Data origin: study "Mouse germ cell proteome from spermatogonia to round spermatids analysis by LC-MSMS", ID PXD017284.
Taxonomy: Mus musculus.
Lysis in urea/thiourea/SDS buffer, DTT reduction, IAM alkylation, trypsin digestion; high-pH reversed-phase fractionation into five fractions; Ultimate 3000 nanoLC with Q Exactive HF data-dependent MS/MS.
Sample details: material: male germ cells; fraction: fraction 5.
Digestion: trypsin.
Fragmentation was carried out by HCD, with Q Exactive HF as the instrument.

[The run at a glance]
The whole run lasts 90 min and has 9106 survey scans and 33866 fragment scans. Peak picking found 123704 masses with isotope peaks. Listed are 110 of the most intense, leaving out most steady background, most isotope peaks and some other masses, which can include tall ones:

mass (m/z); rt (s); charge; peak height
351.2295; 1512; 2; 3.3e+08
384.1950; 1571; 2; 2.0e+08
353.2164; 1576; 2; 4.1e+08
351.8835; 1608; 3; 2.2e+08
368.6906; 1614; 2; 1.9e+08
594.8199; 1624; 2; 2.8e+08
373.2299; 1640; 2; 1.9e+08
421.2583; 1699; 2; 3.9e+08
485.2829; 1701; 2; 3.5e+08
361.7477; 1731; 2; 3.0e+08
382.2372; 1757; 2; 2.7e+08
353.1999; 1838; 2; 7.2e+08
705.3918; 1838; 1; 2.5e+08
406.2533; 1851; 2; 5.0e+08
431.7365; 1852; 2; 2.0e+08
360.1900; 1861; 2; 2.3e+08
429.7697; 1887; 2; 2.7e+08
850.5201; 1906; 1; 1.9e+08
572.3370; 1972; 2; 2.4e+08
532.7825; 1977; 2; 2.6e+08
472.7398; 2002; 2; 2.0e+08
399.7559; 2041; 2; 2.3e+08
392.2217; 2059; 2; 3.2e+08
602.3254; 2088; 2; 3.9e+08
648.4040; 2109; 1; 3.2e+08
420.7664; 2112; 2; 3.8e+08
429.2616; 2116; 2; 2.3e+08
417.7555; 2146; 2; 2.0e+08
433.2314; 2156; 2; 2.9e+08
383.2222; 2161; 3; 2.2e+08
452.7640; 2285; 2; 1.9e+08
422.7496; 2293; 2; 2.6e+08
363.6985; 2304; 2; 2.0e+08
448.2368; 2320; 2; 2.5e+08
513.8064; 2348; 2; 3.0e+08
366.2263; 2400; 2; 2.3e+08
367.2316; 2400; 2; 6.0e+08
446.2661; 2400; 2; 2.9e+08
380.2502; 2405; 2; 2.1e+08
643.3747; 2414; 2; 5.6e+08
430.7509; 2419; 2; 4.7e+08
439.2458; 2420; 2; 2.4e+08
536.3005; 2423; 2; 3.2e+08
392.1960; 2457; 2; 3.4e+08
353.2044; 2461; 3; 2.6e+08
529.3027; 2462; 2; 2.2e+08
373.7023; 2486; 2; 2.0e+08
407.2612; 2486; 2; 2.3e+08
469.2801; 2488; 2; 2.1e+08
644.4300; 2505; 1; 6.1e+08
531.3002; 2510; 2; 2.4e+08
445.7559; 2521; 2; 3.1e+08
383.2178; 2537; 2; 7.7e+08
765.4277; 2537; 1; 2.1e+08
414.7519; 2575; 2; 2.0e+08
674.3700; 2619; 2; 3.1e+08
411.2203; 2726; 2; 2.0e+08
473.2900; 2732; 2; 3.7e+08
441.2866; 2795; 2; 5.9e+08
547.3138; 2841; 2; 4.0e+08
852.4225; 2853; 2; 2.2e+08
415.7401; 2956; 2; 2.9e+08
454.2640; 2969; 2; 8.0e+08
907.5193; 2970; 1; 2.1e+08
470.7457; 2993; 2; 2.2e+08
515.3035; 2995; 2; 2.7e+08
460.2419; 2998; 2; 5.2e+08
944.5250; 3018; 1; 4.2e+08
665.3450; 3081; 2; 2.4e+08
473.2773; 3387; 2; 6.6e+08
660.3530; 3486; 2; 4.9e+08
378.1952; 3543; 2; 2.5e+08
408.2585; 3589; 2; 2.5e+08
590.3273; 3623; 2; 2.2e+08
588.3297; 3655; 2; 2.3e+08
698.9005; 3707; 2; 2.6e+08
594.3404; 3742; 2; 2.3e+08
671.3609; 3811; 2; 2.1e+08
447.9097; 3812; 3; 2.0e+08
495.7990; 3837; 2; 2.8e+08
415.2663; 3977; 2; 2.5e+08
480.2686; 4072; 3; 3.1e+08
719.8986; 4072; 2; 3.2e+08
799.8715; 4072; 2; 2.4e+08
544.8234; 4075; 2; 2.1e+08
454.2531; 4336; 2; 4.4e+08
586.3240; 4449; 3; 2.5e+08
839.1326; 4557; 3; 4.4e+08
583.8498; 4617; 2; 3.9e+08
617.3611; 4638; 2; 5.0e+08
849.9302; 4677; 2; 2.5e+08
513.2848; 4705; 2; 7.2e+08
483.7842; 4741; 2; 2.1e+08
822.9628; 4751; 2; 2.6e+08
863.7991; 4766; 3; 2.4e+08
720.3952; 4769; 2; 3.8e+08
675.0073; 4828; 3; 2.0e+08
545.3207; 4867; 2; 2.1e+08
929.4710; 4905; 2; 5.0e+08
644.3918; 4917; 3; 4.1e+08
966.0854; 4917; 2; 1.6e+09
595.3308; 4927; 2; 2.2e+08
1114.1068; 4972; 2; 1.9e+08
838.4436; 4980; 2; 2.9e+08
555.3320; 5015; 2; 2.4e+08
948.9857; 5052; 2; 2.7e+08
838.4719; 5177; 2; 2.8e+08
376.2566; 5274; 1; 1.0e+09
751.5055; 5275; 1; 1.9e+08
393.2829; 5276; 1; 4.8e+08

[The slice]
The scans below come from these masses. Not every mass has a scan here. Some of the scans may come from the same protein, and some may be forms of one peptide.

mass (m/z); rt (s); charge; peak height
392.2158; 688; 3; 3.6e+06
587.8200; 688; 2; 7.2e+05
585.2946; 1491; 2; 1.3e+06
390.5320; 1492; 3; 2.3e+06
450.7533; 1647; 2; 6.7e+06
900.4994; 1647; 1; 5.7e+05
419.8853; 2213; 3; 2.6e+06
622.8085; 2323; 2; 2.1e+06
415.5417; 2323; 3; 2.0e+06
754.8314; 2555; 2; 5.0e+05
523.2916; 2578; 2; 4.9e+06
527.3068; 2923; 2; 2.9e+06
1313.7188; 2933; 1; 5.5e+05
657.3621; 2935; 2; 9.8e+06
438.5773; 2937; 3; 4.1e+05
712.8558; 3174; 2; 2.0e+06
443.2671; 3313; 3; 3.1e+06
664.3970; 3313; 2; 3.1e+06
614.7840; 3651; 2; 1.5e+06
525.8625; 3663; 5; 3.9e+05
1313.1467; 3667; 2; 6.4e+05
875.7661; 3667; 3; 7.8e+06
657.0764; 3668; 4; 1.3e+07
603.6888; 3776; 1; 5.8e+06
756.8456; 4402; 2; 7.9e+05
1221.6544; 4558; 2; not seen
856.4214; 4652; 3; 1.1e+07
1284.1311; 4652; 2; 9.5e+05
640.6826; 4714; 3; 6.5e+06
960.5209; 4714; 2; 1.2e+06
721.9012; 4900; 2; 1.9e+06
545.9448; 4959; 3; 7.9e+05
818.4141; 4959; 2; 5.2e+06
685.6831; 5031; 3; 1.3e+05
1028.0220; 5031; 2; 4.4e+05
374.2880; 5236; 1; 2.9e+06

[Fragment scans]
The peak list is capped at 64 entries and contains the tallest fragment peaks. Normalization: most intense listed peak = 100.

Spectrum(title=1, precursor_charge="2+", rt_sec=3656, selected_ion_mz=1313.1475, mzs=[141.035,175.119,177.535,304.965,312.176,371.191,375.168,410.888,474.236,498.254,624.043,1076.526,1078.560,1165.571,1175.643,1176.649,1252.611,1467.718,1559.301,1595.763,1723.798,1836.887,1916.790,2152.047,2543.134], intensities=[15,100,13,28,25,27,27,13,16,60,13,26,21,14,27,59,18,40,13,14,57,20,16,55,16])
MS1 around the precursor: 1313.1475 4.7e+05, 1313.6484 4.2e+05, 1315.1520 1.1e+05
Assignments: 175.12 [y1]; 312.18 [y2]; 498.25 [y3]; 1078.56 [y10]; 1165.57 [y11]; 1252.61 [y12]; 1467.72 [y14]; 1595.76 [y15]; 1723.80 [y16]; 1836.89 [y17]; 2152.05 [y20]; 1076.53 [y20++]; 375.17 [b3]; 474.24 [b4]
Sequence: MKDVPAFLQQSQSSGPGQAAVWHR 99%
Source protein: 26S proteasome non-ATPase regulatory subunit 13 (Psmd13, Q9WVJ2)

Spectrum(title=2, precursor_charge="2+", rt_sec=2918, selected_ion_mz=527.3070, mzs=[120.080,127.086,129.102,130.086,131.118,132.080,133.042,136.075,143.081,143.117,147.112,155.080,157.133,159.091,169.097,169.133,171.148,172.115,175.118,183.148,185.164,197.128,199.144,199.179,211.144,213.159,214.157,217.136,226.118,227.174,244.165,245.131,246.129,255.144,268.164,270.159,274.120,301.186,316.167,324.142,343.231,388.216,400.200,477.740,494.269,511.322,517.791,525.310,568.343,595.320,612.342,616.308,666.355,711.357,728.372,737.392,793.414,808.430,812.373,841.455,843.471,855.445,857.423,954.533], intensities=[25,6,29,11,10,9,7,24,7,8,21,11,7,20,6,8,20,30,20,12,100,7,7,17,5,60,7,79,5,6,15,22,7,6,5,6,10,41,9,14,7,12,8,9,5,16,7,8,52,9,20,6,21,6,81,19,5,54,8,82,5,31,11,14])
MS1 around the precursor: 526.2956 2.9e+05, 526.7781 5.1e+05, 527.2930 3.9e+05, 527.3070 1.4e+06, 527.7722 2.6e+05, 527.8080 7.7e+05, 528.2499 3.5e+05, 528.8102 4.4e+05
Assignments: 147.11 [y1]; 244.17 [y2]; 301.19 [y3]; 511.32 [y5]; 568.34 [y6]; 728.37 [y7]; 841.46 [y8]; 954.53 [y9]; 213.16 [b2]; 129.10 [y1-H2O]; 130.09 [y1-NH3]; 185.16 [a2]; 127.09 [internal GP-CO]; 155.08 [internal GP]; 183.15 [internal PI-CO]; 199.18 [internal LL-CO]; 211.14 [internal PI]; 227.17 [internal LL]; 268.16 [internal GPI]; 274.12 [internal LC(+57.02)]; 133.04 [imm. C(cam)]
Sequence: VLLC(+57.02)GPIGPK 99%
Source protein: ADP-dependent glucokinase (Adpgk, Q8VDL4)

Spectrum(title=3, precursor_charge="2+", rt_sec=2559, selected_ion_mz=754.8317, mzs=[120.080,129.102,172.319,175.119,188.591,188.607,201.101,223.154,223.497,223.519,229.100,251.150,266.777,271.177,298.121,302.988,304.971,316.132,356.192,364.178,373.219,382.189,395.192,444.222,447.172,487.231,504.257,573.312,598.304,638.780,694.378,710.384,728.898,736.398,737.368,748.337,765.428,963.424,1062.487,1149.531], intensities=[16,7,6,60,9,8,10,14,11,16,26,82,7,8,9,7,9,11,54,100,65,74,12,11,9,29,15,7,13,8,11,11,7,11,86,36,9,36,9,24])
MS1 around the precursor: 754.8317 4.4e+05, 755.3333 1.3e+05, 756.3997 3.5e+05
Assignments: 175.12 [y1]; 748.34 [y7]; 963.42 [y9]; 1062.49 [y10]; 1149.53 [y11]; 229.10 [b2]; 447.17 [b4]; 298.12 [internal PMS-H2O]; 316.13 [internal PMS]
Sequence: MPMSVNTPMGSNSR 90%
Source protein: Nuclear receptor coactivator 6 (Ncoa6, Q9JL19)

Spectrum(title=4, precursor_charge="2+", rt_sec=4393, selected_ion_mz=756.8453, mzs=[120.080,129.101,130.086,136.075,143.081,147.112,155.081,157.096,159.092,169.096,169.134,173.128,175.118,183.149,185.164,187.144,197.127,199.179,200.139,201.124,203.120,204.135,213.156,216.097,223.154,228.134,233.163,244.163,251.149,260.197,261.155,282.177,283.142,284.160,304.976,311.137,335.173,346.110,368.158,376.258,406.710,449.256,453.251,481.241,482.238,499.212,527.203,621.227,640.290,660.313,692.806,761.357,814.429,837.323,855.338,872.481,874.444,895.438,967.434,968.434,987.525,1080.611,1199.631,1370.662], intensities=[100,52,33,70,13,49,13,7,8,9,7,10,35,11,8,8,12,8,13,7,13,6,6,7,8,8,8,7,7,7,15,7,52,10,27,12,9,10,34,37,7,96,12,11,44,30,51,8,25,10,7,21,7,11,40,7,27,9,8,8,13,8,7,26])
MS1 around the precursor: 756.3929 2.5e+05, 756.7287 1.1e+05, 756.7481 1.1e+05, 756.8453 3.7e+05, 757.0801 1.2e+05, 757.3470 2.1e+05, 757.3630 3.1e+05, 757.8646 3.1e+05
Assignments: -
Sequence: no confident match

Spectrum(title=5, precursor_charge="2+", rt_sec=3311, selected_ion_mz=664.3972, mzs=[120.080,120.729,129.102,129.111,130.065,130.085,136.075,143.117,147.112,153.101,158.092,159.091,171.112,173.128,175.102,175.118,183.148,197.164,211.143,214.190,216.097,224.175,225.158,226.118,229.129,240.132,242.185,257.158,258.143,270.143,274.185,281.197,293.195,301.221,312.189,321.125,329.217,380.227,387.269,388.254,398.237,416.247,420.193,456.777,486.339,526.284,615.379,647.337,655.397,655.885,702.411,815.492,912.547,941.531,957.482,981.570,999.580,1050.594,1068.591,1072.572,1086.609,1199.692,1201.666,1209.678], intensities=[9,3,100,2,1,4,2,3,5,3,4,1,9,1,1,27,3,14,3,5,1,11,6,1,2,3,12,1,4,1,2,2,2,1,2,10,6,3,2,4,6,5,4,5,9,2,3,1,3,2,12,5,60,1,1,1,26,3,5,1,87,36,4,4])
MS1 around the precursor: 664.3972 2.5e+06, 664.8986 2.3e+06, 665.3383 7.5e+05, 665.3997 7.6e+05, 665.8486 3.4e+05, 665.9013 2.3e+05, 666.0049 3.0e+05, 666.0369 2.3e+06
Assignments: 175.12 [y1]; 274.19 [y2]; 387.27 [y3]; 486.34 [y4]; 615.38 [y5]; 702.41 [y6]; 815.49 [y7]; 912.55 [y8]; 456.78 [y8++]; 999.58 [y9]; 1086.61 [y10]; 1199.69 [y11]; 242.19 [b2]; 329.22 [b3]; 416.25 [b4]; 941.53 [b9]; 158.09 [y1-NH3]; 257.16 [y2-NH3]; 981.57 [y9-H2O]; 1068.59 [y10-H2O]; 224.18 [b2-H2O]; 225.16 [b2-NH3]; 312.19 [b3-NH3]; 398.24 [b4-H2O]; 214.19 [a2]; 301.22 [a3]; 388.25 [a4]; 655.40 [parent-H2O++]; 655.89 [parent-NH3++]; 183.15 [internal PL-CO]; 211.14 [internal PL]; 526.28 [internal PLSEV]; 129.11 [imm. R]
Sequence: KLSSPLSEVIVR 99%
Source protein: DNA topoisomerase 2-binding protein 1 (Topbp1, Q6ZQF0)

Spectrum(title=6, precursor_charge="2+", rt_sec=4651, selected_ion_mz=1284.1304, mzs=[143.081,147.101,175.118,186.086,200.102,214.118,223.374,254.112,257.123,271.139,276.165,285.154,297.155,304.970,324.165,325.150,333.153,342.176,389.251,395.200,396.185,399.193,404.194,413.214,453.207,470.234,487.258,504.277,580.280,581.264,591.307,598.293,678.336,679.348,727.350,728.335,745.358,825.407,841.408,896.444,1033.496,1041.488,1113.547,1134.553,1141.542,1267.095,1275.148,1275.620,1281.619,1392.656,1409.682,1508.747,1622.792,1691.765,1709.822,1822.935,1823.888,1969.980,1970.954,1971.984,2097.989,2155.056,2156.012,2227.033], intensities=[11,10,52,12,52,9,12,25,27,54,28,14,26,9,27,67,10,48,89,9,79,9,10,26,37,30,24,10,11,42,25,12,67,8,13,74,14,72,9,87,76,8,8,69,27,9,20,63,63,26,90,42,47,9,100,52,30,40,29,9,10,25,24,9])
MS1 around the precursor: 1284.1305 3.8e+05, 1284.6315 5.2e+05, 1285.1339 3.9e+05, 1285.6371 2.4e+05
Assignments: 175.12 [y1]; 276.17 [y2]; 389.25 [y3]; 504.28 [y4]; 591.31 [y5]; 678.34 [y6]; 825.41 [y7]; 896.44 [y8]; 1033.50 [y9]; 1134.55 [y10]; 1281.62 [y11]; 1409.68 [y12]; 1508.75 [y13]; 1622.79 [y14]; 1709.82 [y15]; 1969.98 [y17]; 2155.06 [y19]; 1113.55 [y20++]; 200.10 [b2]; 271.14 [b3]; 342.18 [b4]; 413.21 [b5]; 470.23 [b6]; 598.29 [b7]; 745.36 [b8]; 1392.66 [y12-NH3]; 254.11 [b3-NH3]; 324.17 [b4-H2O]; 325.15 [b4-NH3]; 395.20 [b5-H2O]; 396.19 [b5-NH3]; 453.21 [b6-NH3]; 580.28 [b7-H2O]; 581.26 [b7-NH3]; 727.35 [b8-H2O]; 728.34 [b8-NH3]; 1275.62 [parent-NH3++]; 143.08 [internal AA]; 186.09 [internal GQ]; 214.12 [internal NV]; 257.12 [internal AGQ]; 285.15 [internal AAAA]; 333.15 [internal GQF]; 404.19 [internal AGQF]
Sequence: QAAAAGQFLSNVQFTHAFSSDLTR 99%
Source protein: Fructose-2,6-bisphosphatase TIGAR (Tigar, Q8BZA9)

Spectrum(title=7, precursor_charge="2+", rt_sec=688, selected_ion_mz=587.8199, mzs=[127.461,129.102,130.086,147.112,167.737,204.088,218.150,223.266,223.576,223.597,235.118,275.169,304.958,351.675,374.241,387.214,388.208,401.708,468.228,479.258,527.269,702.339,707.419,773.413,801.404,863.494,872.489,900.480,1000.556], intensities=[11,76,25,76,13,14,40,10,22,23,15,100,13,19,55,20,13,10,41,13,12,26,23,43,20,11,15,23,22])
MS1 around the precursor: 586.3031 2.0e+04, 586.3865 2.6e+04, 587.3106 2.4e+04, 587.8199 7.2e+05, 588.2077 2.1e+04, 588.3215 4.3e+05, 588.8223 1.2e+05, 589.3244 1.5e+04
Assignments: 147.11 [y1]; 218.15 [y2]; 275.17 [y3]; 374.24 [y4]; 707.42 [y7]; 468.23 [b4]; 702.34 [b6]; 351.68 [b6++]; 801.40 [b7]; 900.48 [b8]; 479.26 [b9++]; 129.10 [y1-H2O]; 130.09 [y1-NH3]; 773.41 [a7]; 872.49 [a8]; 235.12 [internal PH]
Sequence: SSHRPHVVGAK 98%
Source protein: DNA topoisomerase 2-binding protein 1 (Topbp1, Q6ZQF0)

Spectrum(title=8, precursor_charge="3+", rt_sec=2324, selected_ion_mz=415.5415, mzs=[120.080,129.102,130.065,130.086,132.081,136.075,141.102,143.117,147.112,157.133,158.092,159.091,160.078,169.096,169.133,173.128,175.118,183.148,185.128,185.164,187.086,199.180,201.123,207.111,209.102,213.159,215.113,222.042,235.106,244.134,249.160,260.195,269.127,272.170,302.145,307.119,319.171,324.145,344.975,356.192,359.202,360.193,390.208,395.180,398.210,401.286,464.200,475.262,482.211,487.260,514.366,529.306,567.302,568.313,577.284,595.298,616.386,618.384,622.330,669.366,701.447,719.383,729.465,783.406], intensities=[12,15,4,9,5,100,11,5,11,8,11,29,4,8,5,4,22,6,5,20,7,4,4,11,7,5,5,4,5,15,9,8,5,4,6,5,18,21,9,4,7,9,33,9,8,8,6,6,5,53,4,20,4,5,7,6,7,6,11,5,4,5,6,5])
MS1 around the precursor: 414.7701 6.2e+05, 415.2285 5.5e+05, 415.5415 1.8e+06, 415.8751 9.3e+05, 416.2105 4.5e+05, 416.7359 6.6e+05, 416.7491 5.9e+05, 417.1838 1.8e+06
Assignments: 175.12 [y1]; 319.17 [y3]; 390.21 [y4]; 487.26 [y5]; 244.13 [y5++]; 324.15 [b2]; 395.18 [b3]; 482.21 [b4]; 595.30 [b5]; 158.09 [y1-NH3]; 215.11 [y2-NH3]; 302.15 [y3-NH3]; 464.20 [b4-H2O]; 577.28 [b5-H2O]; 567.30 [a5]; 141.10 [internal PA-CO]; 169.10 [internal PA]; 173.13 [internal SL-CO]; 201.12 [internal SL]; 209.10 [internal HA]; 136.08 [imm. Y]; 159.09 [imm. W]
Sequence: WHASLYPASGR 99%
Source protein: Eukaryotic translation initiation factor 4E transporter (Eif4enif1, Q9EST3)

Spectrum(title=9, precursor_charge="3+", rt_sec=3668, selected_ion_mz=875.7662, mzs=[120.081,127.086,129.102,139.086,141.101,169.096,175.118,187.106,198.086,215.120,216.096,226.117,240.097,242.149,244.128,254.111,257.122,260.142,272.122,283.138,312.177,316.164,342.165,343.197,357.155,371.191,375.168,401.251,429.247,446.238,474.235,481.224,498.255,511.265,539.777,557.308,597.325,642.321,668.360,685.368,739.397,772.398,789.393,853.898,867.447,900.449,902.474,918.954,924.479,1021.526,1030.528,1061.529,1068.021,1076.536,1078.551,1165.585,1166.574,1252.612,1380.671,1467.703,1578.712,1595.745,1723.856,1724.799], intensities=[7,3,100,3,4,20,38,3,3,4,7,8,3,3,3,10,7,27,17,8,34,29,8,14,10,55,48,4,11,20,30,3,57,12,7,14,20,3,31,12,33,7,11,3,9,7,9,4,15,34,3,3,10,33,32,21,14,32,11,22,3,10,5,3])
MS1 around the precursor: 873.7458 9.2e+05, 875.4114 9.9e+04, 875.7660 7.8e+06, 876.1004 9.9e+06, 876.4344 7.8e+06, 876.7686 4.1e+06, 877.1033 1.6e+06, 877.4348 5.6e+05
Same neutral mass as scan 1, at another charge and at about the same time. Shared peaks include scan 1's y1, y2, y3, y10, y11, y12, y14 and y20++.
Assignments: 175.12 [y1]; 312.18 [y2]; 498.26 [y3]; 597.33 [y4]; 668.36 [y5]; 739.40 [y6]; 867.45 [y7]; 924.48 [y8]; 1021.53 [y9]; 511.27 [y9++]; 1078.55 [y10]; 539.78 [y10++]; 1165.59 [y11]; 1252.61 [y12]; 1380.67 [y13]; 1467.70 [y14]; 918.95 [y17++]; 1076.54 [y20++]; 260.14 [b2]; 375.17 [b3]; 474.24 [b4]; 642.32 [b6]; 789.39 [b7]; 902.47 [b8]; 1030.53 [b9]; 481.22 [y3-NH3]; 1061.53 [y10-NH3]; 853.90 [y16-NH3++]; 1068.02 [y20-NH3++]; 357.16 [b3-H2O]; 446.24 [a4]; 141.10 [internal PA-CO]; 169.10 [internal PA]; 198.09 [internal QS-H2O]; 216.10 [internal QS]; 242.15 [internal LQ]; 244.13 [internal KD]; 257.12 [internal QQ]; 283.14 [internal PGQ]; 316.16 [internal PAF]; 343.20 [internal KDV]; 429.25 [internal PAFL]; 557.31 [internal PAFLQ]; 685.37 [internal PAFLQQ]; 120.08 [imm. F]
Sequence: MKDVPAFLQQSQSSGPGQAAVWHR 99%
Source protein: 26S proteasome non-ATPase regulatory subunit 13 (Psmd13, Q9WVJ2)

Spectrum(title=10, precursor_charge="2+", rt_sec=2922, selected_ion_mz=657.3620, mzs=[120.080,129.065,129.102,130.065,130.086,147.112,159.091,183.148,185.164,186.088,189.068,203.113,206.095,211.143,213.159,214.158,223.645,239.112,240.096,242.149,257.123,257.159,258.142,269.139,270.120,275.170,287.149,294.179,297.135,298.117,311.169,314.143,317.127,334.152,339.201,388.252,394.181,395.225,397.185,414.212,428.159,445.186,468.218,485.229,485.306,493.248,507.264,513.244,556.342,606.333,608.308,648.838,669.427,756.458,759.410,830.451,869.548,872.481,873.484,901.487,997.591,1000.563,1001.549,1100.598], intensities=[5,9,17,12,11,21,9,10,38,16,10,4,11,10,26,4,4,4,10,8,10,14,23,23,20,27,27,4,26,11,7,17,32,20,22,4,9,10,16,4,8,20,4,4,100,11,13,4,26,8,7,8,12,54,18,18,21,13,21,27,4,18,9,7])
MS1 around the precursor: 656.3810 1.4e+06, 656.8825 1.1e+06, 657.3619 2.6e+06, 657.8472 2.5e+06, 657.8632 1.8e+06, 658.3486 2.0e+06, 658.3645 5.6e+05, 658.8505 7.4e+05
Assignments: 147.11 [y1]; 275.17 [y2]; 388.25 [y3]; 485.31 [y4]; 556.34 [y5]; 669.43 [y6]; 756.46 [y7]; 869.55 [y8]; 997.59 [y9]; 189.07 [b2]; 317.13 [b3]; 445.19 [b4]; 129.10 [y1-H2O]; 130.09 [y1-NH3]; 257.16 [y2-H2O]; 258.14 [y2-NH3]; 428.16 [b4-NH3]; 314.14 [internal GQQ]; 339.20 [internal PIQ]
Sequence: MGQQISLAPIQK 99%
Source protein: CDK-activating kinase assembly factor MAT1 (Mnat1, P51949)
Probable co-eluting peptide: QWVAAGGHITFK [z=2] - 294.18 [y2]; 395.23 [y3]; 414.21 [b3]; 759.41 [y7]; 830.45 [y8]; 901.49 [y9]

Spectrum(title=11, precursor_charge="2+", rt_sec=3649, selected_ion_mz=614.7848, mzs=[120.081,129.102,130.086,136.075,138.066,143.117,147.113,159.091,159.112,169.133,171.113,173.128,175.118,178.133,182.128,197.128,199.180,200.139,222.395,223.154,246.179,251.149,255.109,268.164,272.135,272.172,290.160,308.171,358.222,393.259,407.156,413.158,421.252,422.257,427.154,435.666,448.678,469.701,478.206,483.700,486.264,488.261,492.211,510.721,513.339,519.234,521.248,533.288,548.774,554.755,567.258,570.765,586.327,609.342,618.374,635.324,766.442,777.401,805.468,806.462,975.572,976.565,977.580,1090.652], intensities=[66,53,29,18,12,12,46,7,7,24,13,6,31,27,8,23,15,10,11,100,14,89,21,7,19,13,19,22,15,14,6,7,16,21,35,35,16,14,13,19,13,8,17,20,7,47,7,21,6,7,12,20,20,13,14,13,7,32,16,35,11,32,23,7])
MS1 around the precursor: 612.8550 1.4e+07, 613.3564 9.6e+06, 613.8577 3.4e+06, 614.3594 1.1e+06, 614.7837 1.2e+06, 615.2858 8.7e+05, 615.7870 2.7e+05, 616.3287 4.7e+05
Assignments: -
Sequence: not identified

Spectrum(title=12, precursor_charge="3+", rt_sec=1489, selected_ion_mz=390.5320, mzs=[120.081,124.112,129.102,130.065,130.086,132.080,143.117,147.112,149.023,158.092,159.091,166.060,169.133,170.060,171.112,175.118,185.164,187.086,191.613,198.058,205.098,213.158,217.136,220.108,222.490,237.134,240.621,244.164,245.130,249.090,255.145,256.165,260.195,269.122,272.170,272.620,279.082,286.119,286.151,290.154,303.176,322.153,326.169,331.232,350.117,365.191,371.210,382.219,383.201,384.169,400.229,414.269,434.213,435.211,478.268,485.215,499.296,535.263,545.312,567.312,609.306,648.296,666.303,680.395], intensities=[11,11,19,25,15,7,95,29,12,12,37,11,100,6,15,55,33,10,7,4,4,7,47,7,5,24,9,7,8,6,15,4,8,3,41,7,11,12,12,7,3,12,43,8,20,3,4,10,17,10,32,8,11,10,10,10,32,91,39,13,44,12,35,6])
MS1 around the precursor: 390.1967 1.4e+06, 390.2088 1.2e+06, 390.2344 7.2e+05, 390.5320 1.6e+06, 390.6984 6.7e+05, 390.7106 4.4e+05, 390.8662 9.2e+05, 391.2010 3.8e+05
Assignments: 175.12 [y1]; 272.17 [y2]; 400.23 [y3]; 499.30 [y4]; 237.13 [b2]; 384.17 [b3]; 485.22 [b4]; 158.09 [y1-NH3]; 255.15 [y2-NH3]; 382.22 [y3-H2O]; 383.20 [y3-NH3]; 159.09 [imm. W]
Sequence: VHM(+15.99)TWVQPR 99%
Source protein: 26S proteasome non-ATPase regulatory subunit 13 (Psmd13, Q9WVJ2)

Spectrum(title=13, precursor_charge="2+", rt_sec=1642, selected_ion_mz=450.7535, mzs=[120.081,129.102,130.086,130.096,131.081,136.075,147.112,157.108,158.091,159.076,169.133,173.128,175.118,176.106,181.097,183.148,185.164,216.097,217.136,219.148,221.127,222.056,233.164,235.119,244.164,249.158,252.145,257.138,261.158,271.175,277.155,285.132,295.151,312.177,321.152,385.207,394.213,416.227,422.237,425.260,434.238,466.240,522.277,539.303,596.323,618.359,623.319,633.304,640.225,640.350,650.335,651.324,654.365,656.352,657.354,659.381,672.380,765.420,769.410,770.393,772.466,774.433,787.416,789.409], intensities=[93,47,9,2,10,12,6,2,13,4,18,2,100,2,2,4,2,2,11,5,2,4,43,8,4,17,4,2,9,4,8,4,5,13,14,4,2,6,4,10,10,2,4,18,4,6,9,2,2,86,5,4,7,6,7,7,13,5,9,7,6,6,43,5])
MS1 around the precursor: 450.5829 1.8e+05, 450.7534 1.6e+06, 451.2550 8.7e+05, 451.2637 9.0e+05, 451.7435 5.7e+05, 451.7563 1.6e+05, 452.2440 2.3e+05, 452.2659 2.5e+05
Assignments: 175.12 [y1]; 312.18 [y2]; 425.26 [y3]; 539.30 [y4]; 640.35 [y5]; 787.42 [y6]; 394.21 [y6++]; 261.16 [b2]; 157.11 [y1-H2O]; 158.09 [y1-NH3]; 295.15 [y2-NH3]; 522.28 [y4-NH3]; 623.32 [y5-NH3]; 769.41 [y6-H2O]; 770.39 [y6-NH3]; 385.21 [y6-H2O++]; 233.16 [a2]; 216.10 [internal TN]; 466.24 [internal TNLH]; 120.08 [imm. F]
Sequence: IFTNLHR 99%
Source protein: Phosphatidylinositol transfer protein beta isoform (Pitpnb, P53811)

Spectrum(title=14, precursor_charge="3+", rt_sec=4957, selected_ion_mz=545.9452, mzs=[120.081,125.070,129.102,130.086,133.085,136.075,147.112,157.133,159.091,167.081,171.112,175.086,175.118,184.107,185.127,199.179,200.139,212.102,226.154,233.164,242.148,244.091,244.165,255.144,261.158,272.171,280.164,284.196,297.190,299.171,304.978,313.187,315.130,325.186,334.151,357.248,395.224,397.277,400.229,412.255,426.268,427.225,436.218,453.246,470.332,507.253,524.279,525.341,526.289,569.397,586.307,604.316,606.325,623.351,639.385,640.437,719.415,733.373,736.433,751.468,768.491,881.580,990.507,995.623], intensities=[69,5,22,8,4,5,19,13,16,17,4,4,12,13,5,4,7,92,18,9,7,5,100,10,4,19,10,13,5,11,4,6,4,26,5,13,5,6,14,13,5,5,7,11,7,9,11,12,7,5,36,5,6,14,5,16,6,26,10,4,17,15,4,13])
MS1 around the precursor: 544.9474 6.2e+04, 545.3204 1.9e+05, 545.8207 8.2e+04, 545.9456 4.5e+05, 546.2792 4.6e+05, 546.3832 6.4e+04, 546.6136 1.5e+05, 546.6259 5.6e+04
Assignments: 175.12 [y1]; 272.17 [y2]; 400.23 [y3]; 586.31 [y4]; 733.37 [y5]; 990.51 [y8]; 185.13 [b2]; 313.19 [b3]; 255.14 [y2-NH3]; 157.13 [a2]; 315.13 [internal QDA]; 120.08 [imm. F]; 159.09 [imm. W]
Sequence: ALQDAFSGLFWQPR 99%
Source protein: CDK-activating kinase assembly factor MAT1 (Mnat1, P51949)

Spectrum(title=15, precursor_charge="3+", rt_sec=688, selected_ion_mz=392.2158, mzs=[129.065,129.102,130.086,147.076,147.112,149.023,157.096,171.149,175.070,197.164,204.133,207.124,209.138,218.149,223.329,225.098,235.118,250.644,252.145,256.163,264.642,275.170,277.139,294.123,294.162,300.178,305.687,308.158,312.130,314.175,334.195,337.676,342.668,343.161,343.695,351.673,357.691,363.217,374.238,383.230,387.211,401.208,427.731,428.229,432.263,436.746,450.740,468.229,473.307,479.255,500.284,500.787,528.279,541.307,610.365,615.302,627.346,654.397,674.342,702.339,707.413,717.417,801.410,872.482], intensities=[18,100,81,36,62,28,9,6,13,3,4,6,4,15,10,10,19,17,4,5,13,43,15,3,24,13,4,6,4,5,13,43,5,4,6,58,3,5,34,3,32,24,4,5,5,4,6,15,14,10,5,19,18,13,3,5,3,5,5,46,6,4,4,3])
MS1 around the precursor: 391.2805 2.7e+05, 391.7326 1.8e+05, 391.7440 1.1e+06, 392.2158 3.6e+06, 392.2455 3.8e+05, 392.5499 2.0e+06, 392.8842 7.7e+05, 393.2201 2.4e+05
The same neutral mass as scan 7, in a different charge state and at about the same time. Recurring here: that scan's b6++, b7, b9++, y1, y2, y3, y4 and y7.
Assignments: 147.11 [y1]; 218.15 [y2]; 275.17 [y3]; 374.24 [y4]; 473.31 [y5]; 610.37 [y6]; 305.69 [y6++]; 707.41 [y7]; 432.26 [y8++]; 500.79 [y9++]; 334.20 [y9+++]; 175.07 [b2]; 312.13 [b3]; 468.23 [b4]; 702.34 [b6]; 351.67 [b6++]; 801.41 [b7]; 401.21 [b7++]; 450.74 [b8++]; 479.26 [b9++]; 129.10 [y1-H2O]; 130.09 [y1-NH3]; 294.12 [b3-H2O]; 342.67 [b6-H2O++]; 343.16 [b6-NH3++]; 147.08 [a2]; 674.34 [a6]; 129.07 [internal GA]; 157.10 [internal VG]; 207.12 [internal PH-CO]; 225.10 [internal SH]; 235.12 [internal PH]; 256.16 [internal VVG]; 528.28 [internal HRPH]
Sequence: SSHRPHVVGAK 99%
Source protein: DNA topoisomerase 2-binding protein 1 (Topbp1, Q6ZQF0)

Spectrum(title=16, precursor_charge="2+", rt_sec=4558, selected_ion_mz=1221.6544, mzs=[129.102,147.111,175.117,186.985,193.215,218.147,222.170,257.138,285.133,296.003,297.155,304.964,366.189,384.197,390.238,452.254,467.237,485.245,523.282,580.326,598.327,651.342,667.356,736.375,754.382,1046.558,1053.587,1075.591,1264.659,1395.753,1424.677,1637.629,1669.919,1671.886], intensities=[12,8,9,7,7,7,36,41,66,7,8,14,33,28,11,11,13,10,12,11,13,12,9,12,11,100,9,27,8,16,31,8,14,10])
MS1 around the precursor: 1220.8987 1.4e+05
Assignments: -
Sequence: no reliable match

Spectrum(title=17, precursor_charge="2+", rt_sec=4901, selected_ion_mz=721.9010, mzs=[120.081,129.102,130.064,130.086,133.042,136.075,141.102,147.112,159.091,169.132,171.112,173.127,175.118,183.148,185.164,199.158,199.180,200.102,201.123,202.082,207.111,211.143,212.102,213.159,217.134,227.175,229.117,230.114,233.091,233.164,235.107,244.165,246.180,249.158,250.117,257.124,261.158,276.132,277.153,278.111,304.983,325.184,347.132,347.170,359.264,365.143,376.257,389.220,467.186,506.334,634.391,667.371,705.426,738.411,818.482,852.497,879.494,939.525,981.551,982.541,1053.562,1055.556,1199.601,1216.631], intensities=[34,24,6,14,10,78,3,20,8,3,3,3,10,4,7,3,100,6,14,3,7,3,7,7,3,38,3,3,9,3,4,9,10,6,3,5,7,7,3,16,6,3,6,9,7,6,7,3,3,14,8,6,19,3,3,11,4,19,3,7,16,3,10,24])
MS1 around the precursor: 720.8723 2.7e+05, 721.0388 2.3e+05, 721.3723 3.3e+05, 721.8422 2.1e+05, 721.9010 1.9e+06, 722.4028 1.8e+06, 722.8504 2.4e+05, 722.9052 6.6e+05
Assignments: 147.11 [y1]; 246.18 [y2]; 359.26 [y3]; 506.33 [y4]; 634.39 [y5]; 705.43 [y6]; 852.50 [y7]; 939.53 [y8]; 1053.56 [y9]; 1216.63 [y10]; 227.18 [b2]; 129.10 [y1-H2O]; 130.09 [y1-NH3]; 1199.60 [y10-NH3]; 199.18 [a2]; 185.16 [internal LV-CO]; 200.10 [internal AQ]; 202.08 [internal NS]; 207.11 [internal SF-CO]; 213.16 [internal LV]; 233.16 [internal FL-CO]; 235.11 [internal SF]; 249.16 [internal IY-CO]; 250.12 [internal YN-CO]; 261.16 [internal FL]; 276.13 [internal QF]; 277.15 [internal IY]; 278.11 [internal YN]; 347.13 [internal YNS-H2O]; 347.17 [internal FAQ]; 365.14 [internal YNS]; 120.08 [imm. F]; 136.08 [imm. Y]
Sequence: LIYNSFAQFLVK 99%
Source protein: 5'-nucleotidase domain-containing protein 1 (Nt5dc1, Q8C5P5)

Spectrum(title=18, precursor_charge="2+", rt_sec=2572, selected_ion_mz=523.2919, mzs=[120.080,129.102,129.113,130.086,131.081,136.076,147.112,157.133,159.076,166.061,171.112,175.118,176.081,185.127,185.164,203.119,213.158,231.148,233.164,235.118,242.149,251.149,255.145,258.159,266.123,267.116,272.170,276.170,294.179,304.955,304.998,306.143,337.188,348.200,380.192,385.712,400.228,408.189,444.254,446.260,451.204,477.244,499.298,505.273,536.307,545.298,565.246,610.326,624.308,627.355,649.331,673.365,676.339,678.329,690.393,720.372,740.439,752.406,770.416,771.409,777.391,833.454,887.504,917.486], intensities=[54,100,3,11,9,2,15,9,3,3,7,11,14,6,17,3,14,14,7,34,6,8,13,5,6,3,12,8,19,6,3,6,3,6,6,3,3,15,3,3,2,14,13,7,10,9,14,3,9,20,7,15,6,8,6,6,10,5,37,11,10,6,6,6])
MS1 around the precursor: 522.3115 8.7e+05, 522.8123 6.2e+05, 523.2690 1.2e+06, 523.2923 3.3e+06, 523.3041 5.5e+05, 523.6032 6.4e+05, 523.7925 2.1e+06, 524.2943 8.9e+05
Assignments: 147.11 [y1]; 294.18 [y2]; 536.31 [y4]; 673.37 [y5]; 337.19 [y5++]; 770.42 [y6]; 385.71 [y6++]; 917.49 [y7]; 276.17 [b2]; 752.41 [b6]; 129.10 [y1-H2O]; 130.09 [y1-NH3]; 258.16 [b2-H2O]; 348.20 [internal PHL]; 380.19 [internal HLE]; 477.24 [internal PHLE]; 624.31 [internal PHLEF]; 120.08 [imm. F]
Sequence: KFPHLEFK 99%
Source protein: Porphobilinogen deaminase (Hmbs, P22907)
Probable co-eluting peptide: HQGQNLLTMTTAPR [z=3] - 175.12 [y1]; 266.12 [b2]; 272.17 [y2]; 444.25 [y4]; 451.20 [b4]; 565.25 [b5]; 676.34 [y6]; 678.33 [b6]; 777.39 [y7]

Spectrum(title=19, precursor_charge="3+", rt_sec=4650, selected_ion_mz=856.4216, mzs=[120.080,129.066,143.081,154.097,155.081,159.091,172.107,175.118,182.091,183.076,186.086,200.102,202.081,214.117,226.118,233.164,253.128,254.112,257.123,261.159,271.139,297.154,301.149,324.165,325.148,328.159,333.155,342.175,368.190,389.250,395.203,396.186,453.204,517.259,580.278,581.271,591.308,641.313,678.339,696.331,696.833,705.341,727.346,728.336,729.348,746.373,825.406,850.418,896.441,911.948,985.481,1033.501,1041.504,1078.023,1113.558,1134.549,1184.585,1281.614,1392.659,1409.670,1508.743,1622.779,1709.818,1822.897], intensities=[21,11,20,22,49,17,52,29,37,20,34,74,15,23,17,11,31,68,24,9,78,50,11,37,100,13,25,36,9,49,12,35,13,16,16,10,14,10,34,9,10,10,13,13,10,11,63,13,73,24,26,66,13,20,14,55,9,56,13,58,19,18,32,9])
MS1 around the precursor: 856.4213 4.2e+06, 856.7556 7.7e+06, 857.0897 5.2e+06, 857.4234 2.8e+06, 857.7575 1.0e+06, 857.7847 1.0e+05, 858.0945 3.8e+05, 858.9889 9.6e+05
Same neutral mass as scan 6, at another charge and at about the same time. The peaks in common include scan 6's y8, y9, y10, y11, y12, y13, y14 and y15.
Assignments: 175.12 [y1]; 389.25 [y3]; 591.31 [y5]; 678.34 [y6]; 825.41 [y7]; 896.44 [y8]; 1033.50 [y9]; 517.26 [y9++]; 1134.55 [y10]; 1281.61 [y11]; 641.31 [y11++]; 1409.67 [y12]; 705.34 [y12++]; 1508.74 [y13]; 1622.78 [y14]; 1709.82 [y15]; 1822.90 [y16]; 911.95 [y16++]; 985.48 [y17++]; 1078.02 [y19++]; 1184.59 [y22++]; 200.10 [b2]; 271.14 [b3]; 342.18 [b4]; 1392.66 [y12-NH3]; 696.33 [y12-H2O++]; 696.83 [y12-NH3++]; 182.09 [b2-H2O]; 183.08 [b2-NH3]; 253.13 [b3-H2O]; 254.11 [b3-NH3]; 324.17 [b4-H2O]; 325.15 [b4-NH3]; 395.20 [b5-H2O]; 396.19 [b5-NH3]; 453.20 [b6-NH3]; 580.28 [b7-H2O]; 581.27 [b7-NH3]; 727.35 [b8-H2O]; 728.34 [b8-NH3]; 1041.50 [b11-H2O]; 172.11 [a2]; 850.42 [parent-H2O+++]; 129.07 [internal AG]; 143.08 [internal AA]; 186.09 [internal GQ]; 202.08 [internal SN]; 214.12 [internal NV]; 233.16 [internal FL-CO]; 257.12 [internal AGQ]; 261.16 [internal FL]; 301.15 [internal SNV]; 328.16 [internal AAGQ]; 333.16 [internal GQF]; 120.08 [imm. F]
Sequence: QAAAAGQFLSNVQFTHAFSSDLTR 99%
Source protein: Fructose-2,6-bisphosphatase TIGAR (Tigar, Q8BZA9)

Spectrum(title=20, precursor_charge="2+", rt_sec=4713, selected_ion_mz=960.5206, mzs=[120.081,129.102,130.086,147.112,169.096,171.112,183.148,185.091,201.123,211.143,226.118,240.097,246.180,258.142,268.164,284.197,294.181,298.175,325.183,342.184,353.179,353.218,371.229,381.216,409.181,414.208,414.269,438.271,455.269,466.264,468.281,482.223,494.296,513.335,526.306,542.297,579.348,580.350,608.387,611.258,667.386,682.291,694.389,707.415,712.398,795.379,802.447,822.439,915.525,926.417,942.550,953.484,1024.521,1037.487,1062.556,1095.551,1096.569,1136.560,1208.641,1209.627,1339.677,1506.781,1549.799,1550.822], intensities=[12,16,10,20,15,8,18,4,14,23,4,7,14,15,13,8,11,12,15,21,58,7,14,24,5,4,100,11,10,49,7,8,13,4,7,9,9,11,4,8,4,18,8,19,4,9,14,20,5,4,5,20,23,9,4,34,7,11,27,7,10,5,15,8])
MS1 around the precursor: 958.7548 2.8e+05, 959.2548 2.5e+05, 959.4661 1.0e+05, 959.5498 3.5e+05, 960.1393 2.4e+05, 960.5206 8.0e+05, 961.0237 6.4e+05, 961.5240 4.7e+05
Assignments: 147.11 [y1]; 246.18 [y2]; 414.27 [y4]; 513.34 [y5]; 707.42 [y7]; 822.44 [y8]; 953.48 [y9]; 1024.52 [y10]; 1095.55 [y11]; 1208.64 [y12]; 1339.68 [y13]; 1549.80 [y15]; 171.11 [b2]; 284.20 [b3]; 371.23 [b4]; 468.28 [b5]; 712.40 [b7]; 1506.78 [b15]; 129.10 [y1-H2O]; 130.09 [y1-NH3]; 353.22 [b4-H2O]; 694.39 [b7-H2O]; 169.10 [internal PA]; 183.15 [internal PL-CO]; 185.09 [internal SP]; 201.12 [internal IS]; 211.14 [internal PL]; 258.14 [internal GIS]; 268.16 [internal VPA]; 298.18 [internal ISP]; 342.18 [internal PLM]; 409.18 [internal N(+0.98)GHV]; 455.27 [internal PLML]; 526.31 [internal PLMLA]
Sequence: LGISPLMLAAMN(+0.98)GHVPAVK 99%
Source protein: Ankyrin repeat and KH domain containing 1 (Ankhd1, E9PUR0)

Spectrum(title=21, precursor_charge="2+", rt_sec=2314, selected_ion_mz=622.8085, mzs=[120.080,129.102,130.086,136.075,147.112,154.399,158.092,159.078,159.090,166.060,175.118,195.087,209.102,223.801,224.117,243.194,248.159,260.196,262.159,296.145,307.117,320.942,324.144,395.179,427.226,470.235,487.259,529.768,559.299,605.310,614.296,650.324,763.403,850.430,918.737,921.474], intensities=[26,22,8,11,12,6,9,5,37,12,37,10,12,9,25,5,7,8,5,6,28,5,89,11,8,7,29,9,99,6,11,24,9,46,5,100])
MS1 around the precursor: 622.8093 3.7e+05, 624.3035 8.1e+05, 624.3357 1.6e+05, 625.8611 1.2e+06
The same neutral mass as scan 8, at another charge and at about the same time. Recurring here: scan 8's b2, b3, y1 and y5.
Assignments: 175.12 [y1]; 487.26 [y5]; 650.32 [y6]; 763.40 [y7]; 850.43 [y8]; 921.47 [y9]; 529.77 [y10++]; 324.14 [b2]; 395.18 [b3]; 158.09 [y1-NH3]; 470.24 [y5-NH3]; 296.15 [a2]; 614.30 [parent-NH3++]; 209.10 [internal HA]; 136.08 [imm. Y]; 159.09 [imm. W]
Sequence: WHASLYPASGR 99%
Source protein: Eukaryotic translation initiation factor 4E transporter (Eif4enif1, Q9EST3)

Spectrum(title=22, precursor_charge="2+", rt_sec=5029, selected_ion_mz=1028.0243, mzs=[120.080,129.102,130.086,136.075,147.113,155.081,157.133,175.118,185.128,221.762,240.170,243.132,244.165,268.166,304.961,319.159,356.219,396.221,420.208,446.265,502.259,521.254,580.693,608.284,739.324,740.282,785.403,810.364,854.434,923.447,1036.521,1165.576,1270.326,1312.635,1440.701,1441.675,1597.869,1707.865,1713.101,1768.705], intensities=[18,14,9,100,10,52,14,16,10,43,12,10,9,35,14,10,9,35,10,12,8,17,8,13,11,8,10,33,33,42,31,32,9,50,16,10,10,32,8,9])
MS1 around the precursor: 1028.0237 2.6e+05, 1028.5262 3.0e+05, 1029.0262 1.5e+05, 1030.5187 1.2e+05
Assignments: 147.11 [y1]; 319.16 [y3]; 420.21 [y4]; 521.25 [y5]; 608.28 [y6]; 739.32 [y7]; 810.36 [y8]; 923.45 [y9]; 1036.52 [y10]; 1165.58 [y11]; 1312.64 [y12]; 1440.70 [y13]; 1707.87 [y16]; 854.43 [y16++]; 185.13 [b2]; 502.26 [b5]; 129.10 [y1-H2O]; 130.09 [y1-NH3]; 157.13 [a2]; 155.08 [internal PG]; 243.13 [internal EI]; 268.17 [internal PGI]; 356.22 [internal EII]; 396.22 [internal PGIQ]; 120.08 [imm. F]; 136.08 [imm. Y]
Sequence: ALYPGIQFEIIAMSTTGDK 99%
Source protein: Porphobilinogen deaminase (Hmbs, P22907)

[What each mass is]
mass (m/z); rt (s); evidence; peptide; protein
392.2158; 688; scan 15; SSHRPHVVGAK; Topbp1
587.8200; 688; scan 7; SSHRPHVVGAK; Topbp1
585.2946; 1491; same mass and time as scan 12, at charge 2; VHM(+15.99)TWVQPR; Psmd13
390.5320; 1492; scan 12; VHM(+15.99)TWVQPR; Psmd13
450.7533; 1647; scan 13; IFTNLHR; Pitpnb
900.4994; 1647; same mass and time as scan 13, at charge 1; IFTNLHR; Pitpnb
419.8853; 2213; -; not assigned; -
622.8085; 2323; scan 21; WHASLYPASGR; Eif4enif1
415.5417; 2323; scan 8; WHASLYPASGR; Eif4enif1
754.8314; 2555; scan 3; MPMSVNTPMGSNSR; Ncoa6
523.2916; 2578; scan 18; KFPHLEFK; Hmbs
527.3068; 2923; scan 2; VLLC(+57.02)GPIGPK; Adpgk
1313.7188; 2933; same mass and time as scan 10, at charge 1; MGQQISLAPIQK; Mnat1
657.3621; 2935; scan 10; MGQQISLAPIQK; Mnat1
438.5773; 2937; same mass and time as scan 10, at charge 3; MGQQISLAPIQK; Mnat1
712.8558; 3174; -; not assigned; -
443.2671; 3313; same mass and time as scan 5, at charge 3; KLSSPLSEVIVR; Topbp1
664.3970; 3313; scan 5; KLSSPLSEVIVR; Topbp1
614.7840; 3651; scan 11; not assigned; -
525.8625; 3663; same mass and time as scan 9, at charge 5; MKDVPAFLQQSQSSGPGQAAVWHR; Psmd13
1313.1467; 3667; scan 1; MKDVPAFLQQSQSSGPGQAAVWHR; Psmd13
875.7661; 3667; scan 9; MKDVPAFLQQSQSSGPGQAAVWHR; Psmd13
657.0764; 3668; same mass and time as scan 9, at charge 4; MKDVPAFLQQSQSSGPGQAAVWHR; Psmd13
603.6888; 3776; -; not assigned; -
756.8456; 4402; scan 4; not assigned; -
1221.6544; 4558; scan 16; not assigned; -
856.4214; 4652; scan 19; QAAAAGQFLSNVQFTHAFSSDLTR; Tigar
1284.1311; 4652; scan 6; QAAAAGQFLSNVQFTHAFSSDLTR; Tigar
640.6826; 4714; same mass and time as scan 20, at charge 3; LGISPLMLAAMN(+0.98)GHVPAVK; Ankhd1
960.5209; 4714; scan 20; LGISPLMLAAMN(+0.98)GHVPAVK; Ankhd1
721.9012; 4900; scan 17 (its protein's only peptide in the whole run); LIYNSFAQFLVK; Nt5dc1 (rests on one peptide)
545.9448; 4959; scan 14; ALQDAFSGLFWQPR; Mnat1
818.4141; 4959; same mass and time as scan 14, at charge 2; ALQDAFSGLFWQPR; Mnat1
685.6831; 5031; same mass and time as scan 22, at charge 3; ALYPGIQFEIIAMSTTGDK; Hmbs
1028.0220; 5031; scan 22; ALYPGIQFEIIAMSTTGDK; Hmbs
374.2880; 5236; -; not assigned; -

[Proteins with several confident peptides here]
- Scans 1, 9 and 12: 2 peptides of 26S proteasome non-ATPase regulatory subunit 13 (Psmd13, Q9WVJ2). These scans cover residues 1-24 and 331-339 of its 376 residues.
- Scans 5, 7 and 15: 2 peptides of DNA topoisomerase 2-binding protein 1 (Topbp1, Q6ZQF0). These scans cover residues 414-424 and 860-871 of its 1515 residues.
- Scans 10 and 14: 2 peptides of CDK-activating kinase assembly factor MAT1 (Mnat1, P51949). These scans cover residues 229-240 and 296-309 of its 309 residues.
- Scans 18 and 22: 2 peptides of Porphobilinogen deaminase (Hmbs, P22907). These scans cover residues 44-62 and 157-164 of its 361 residues.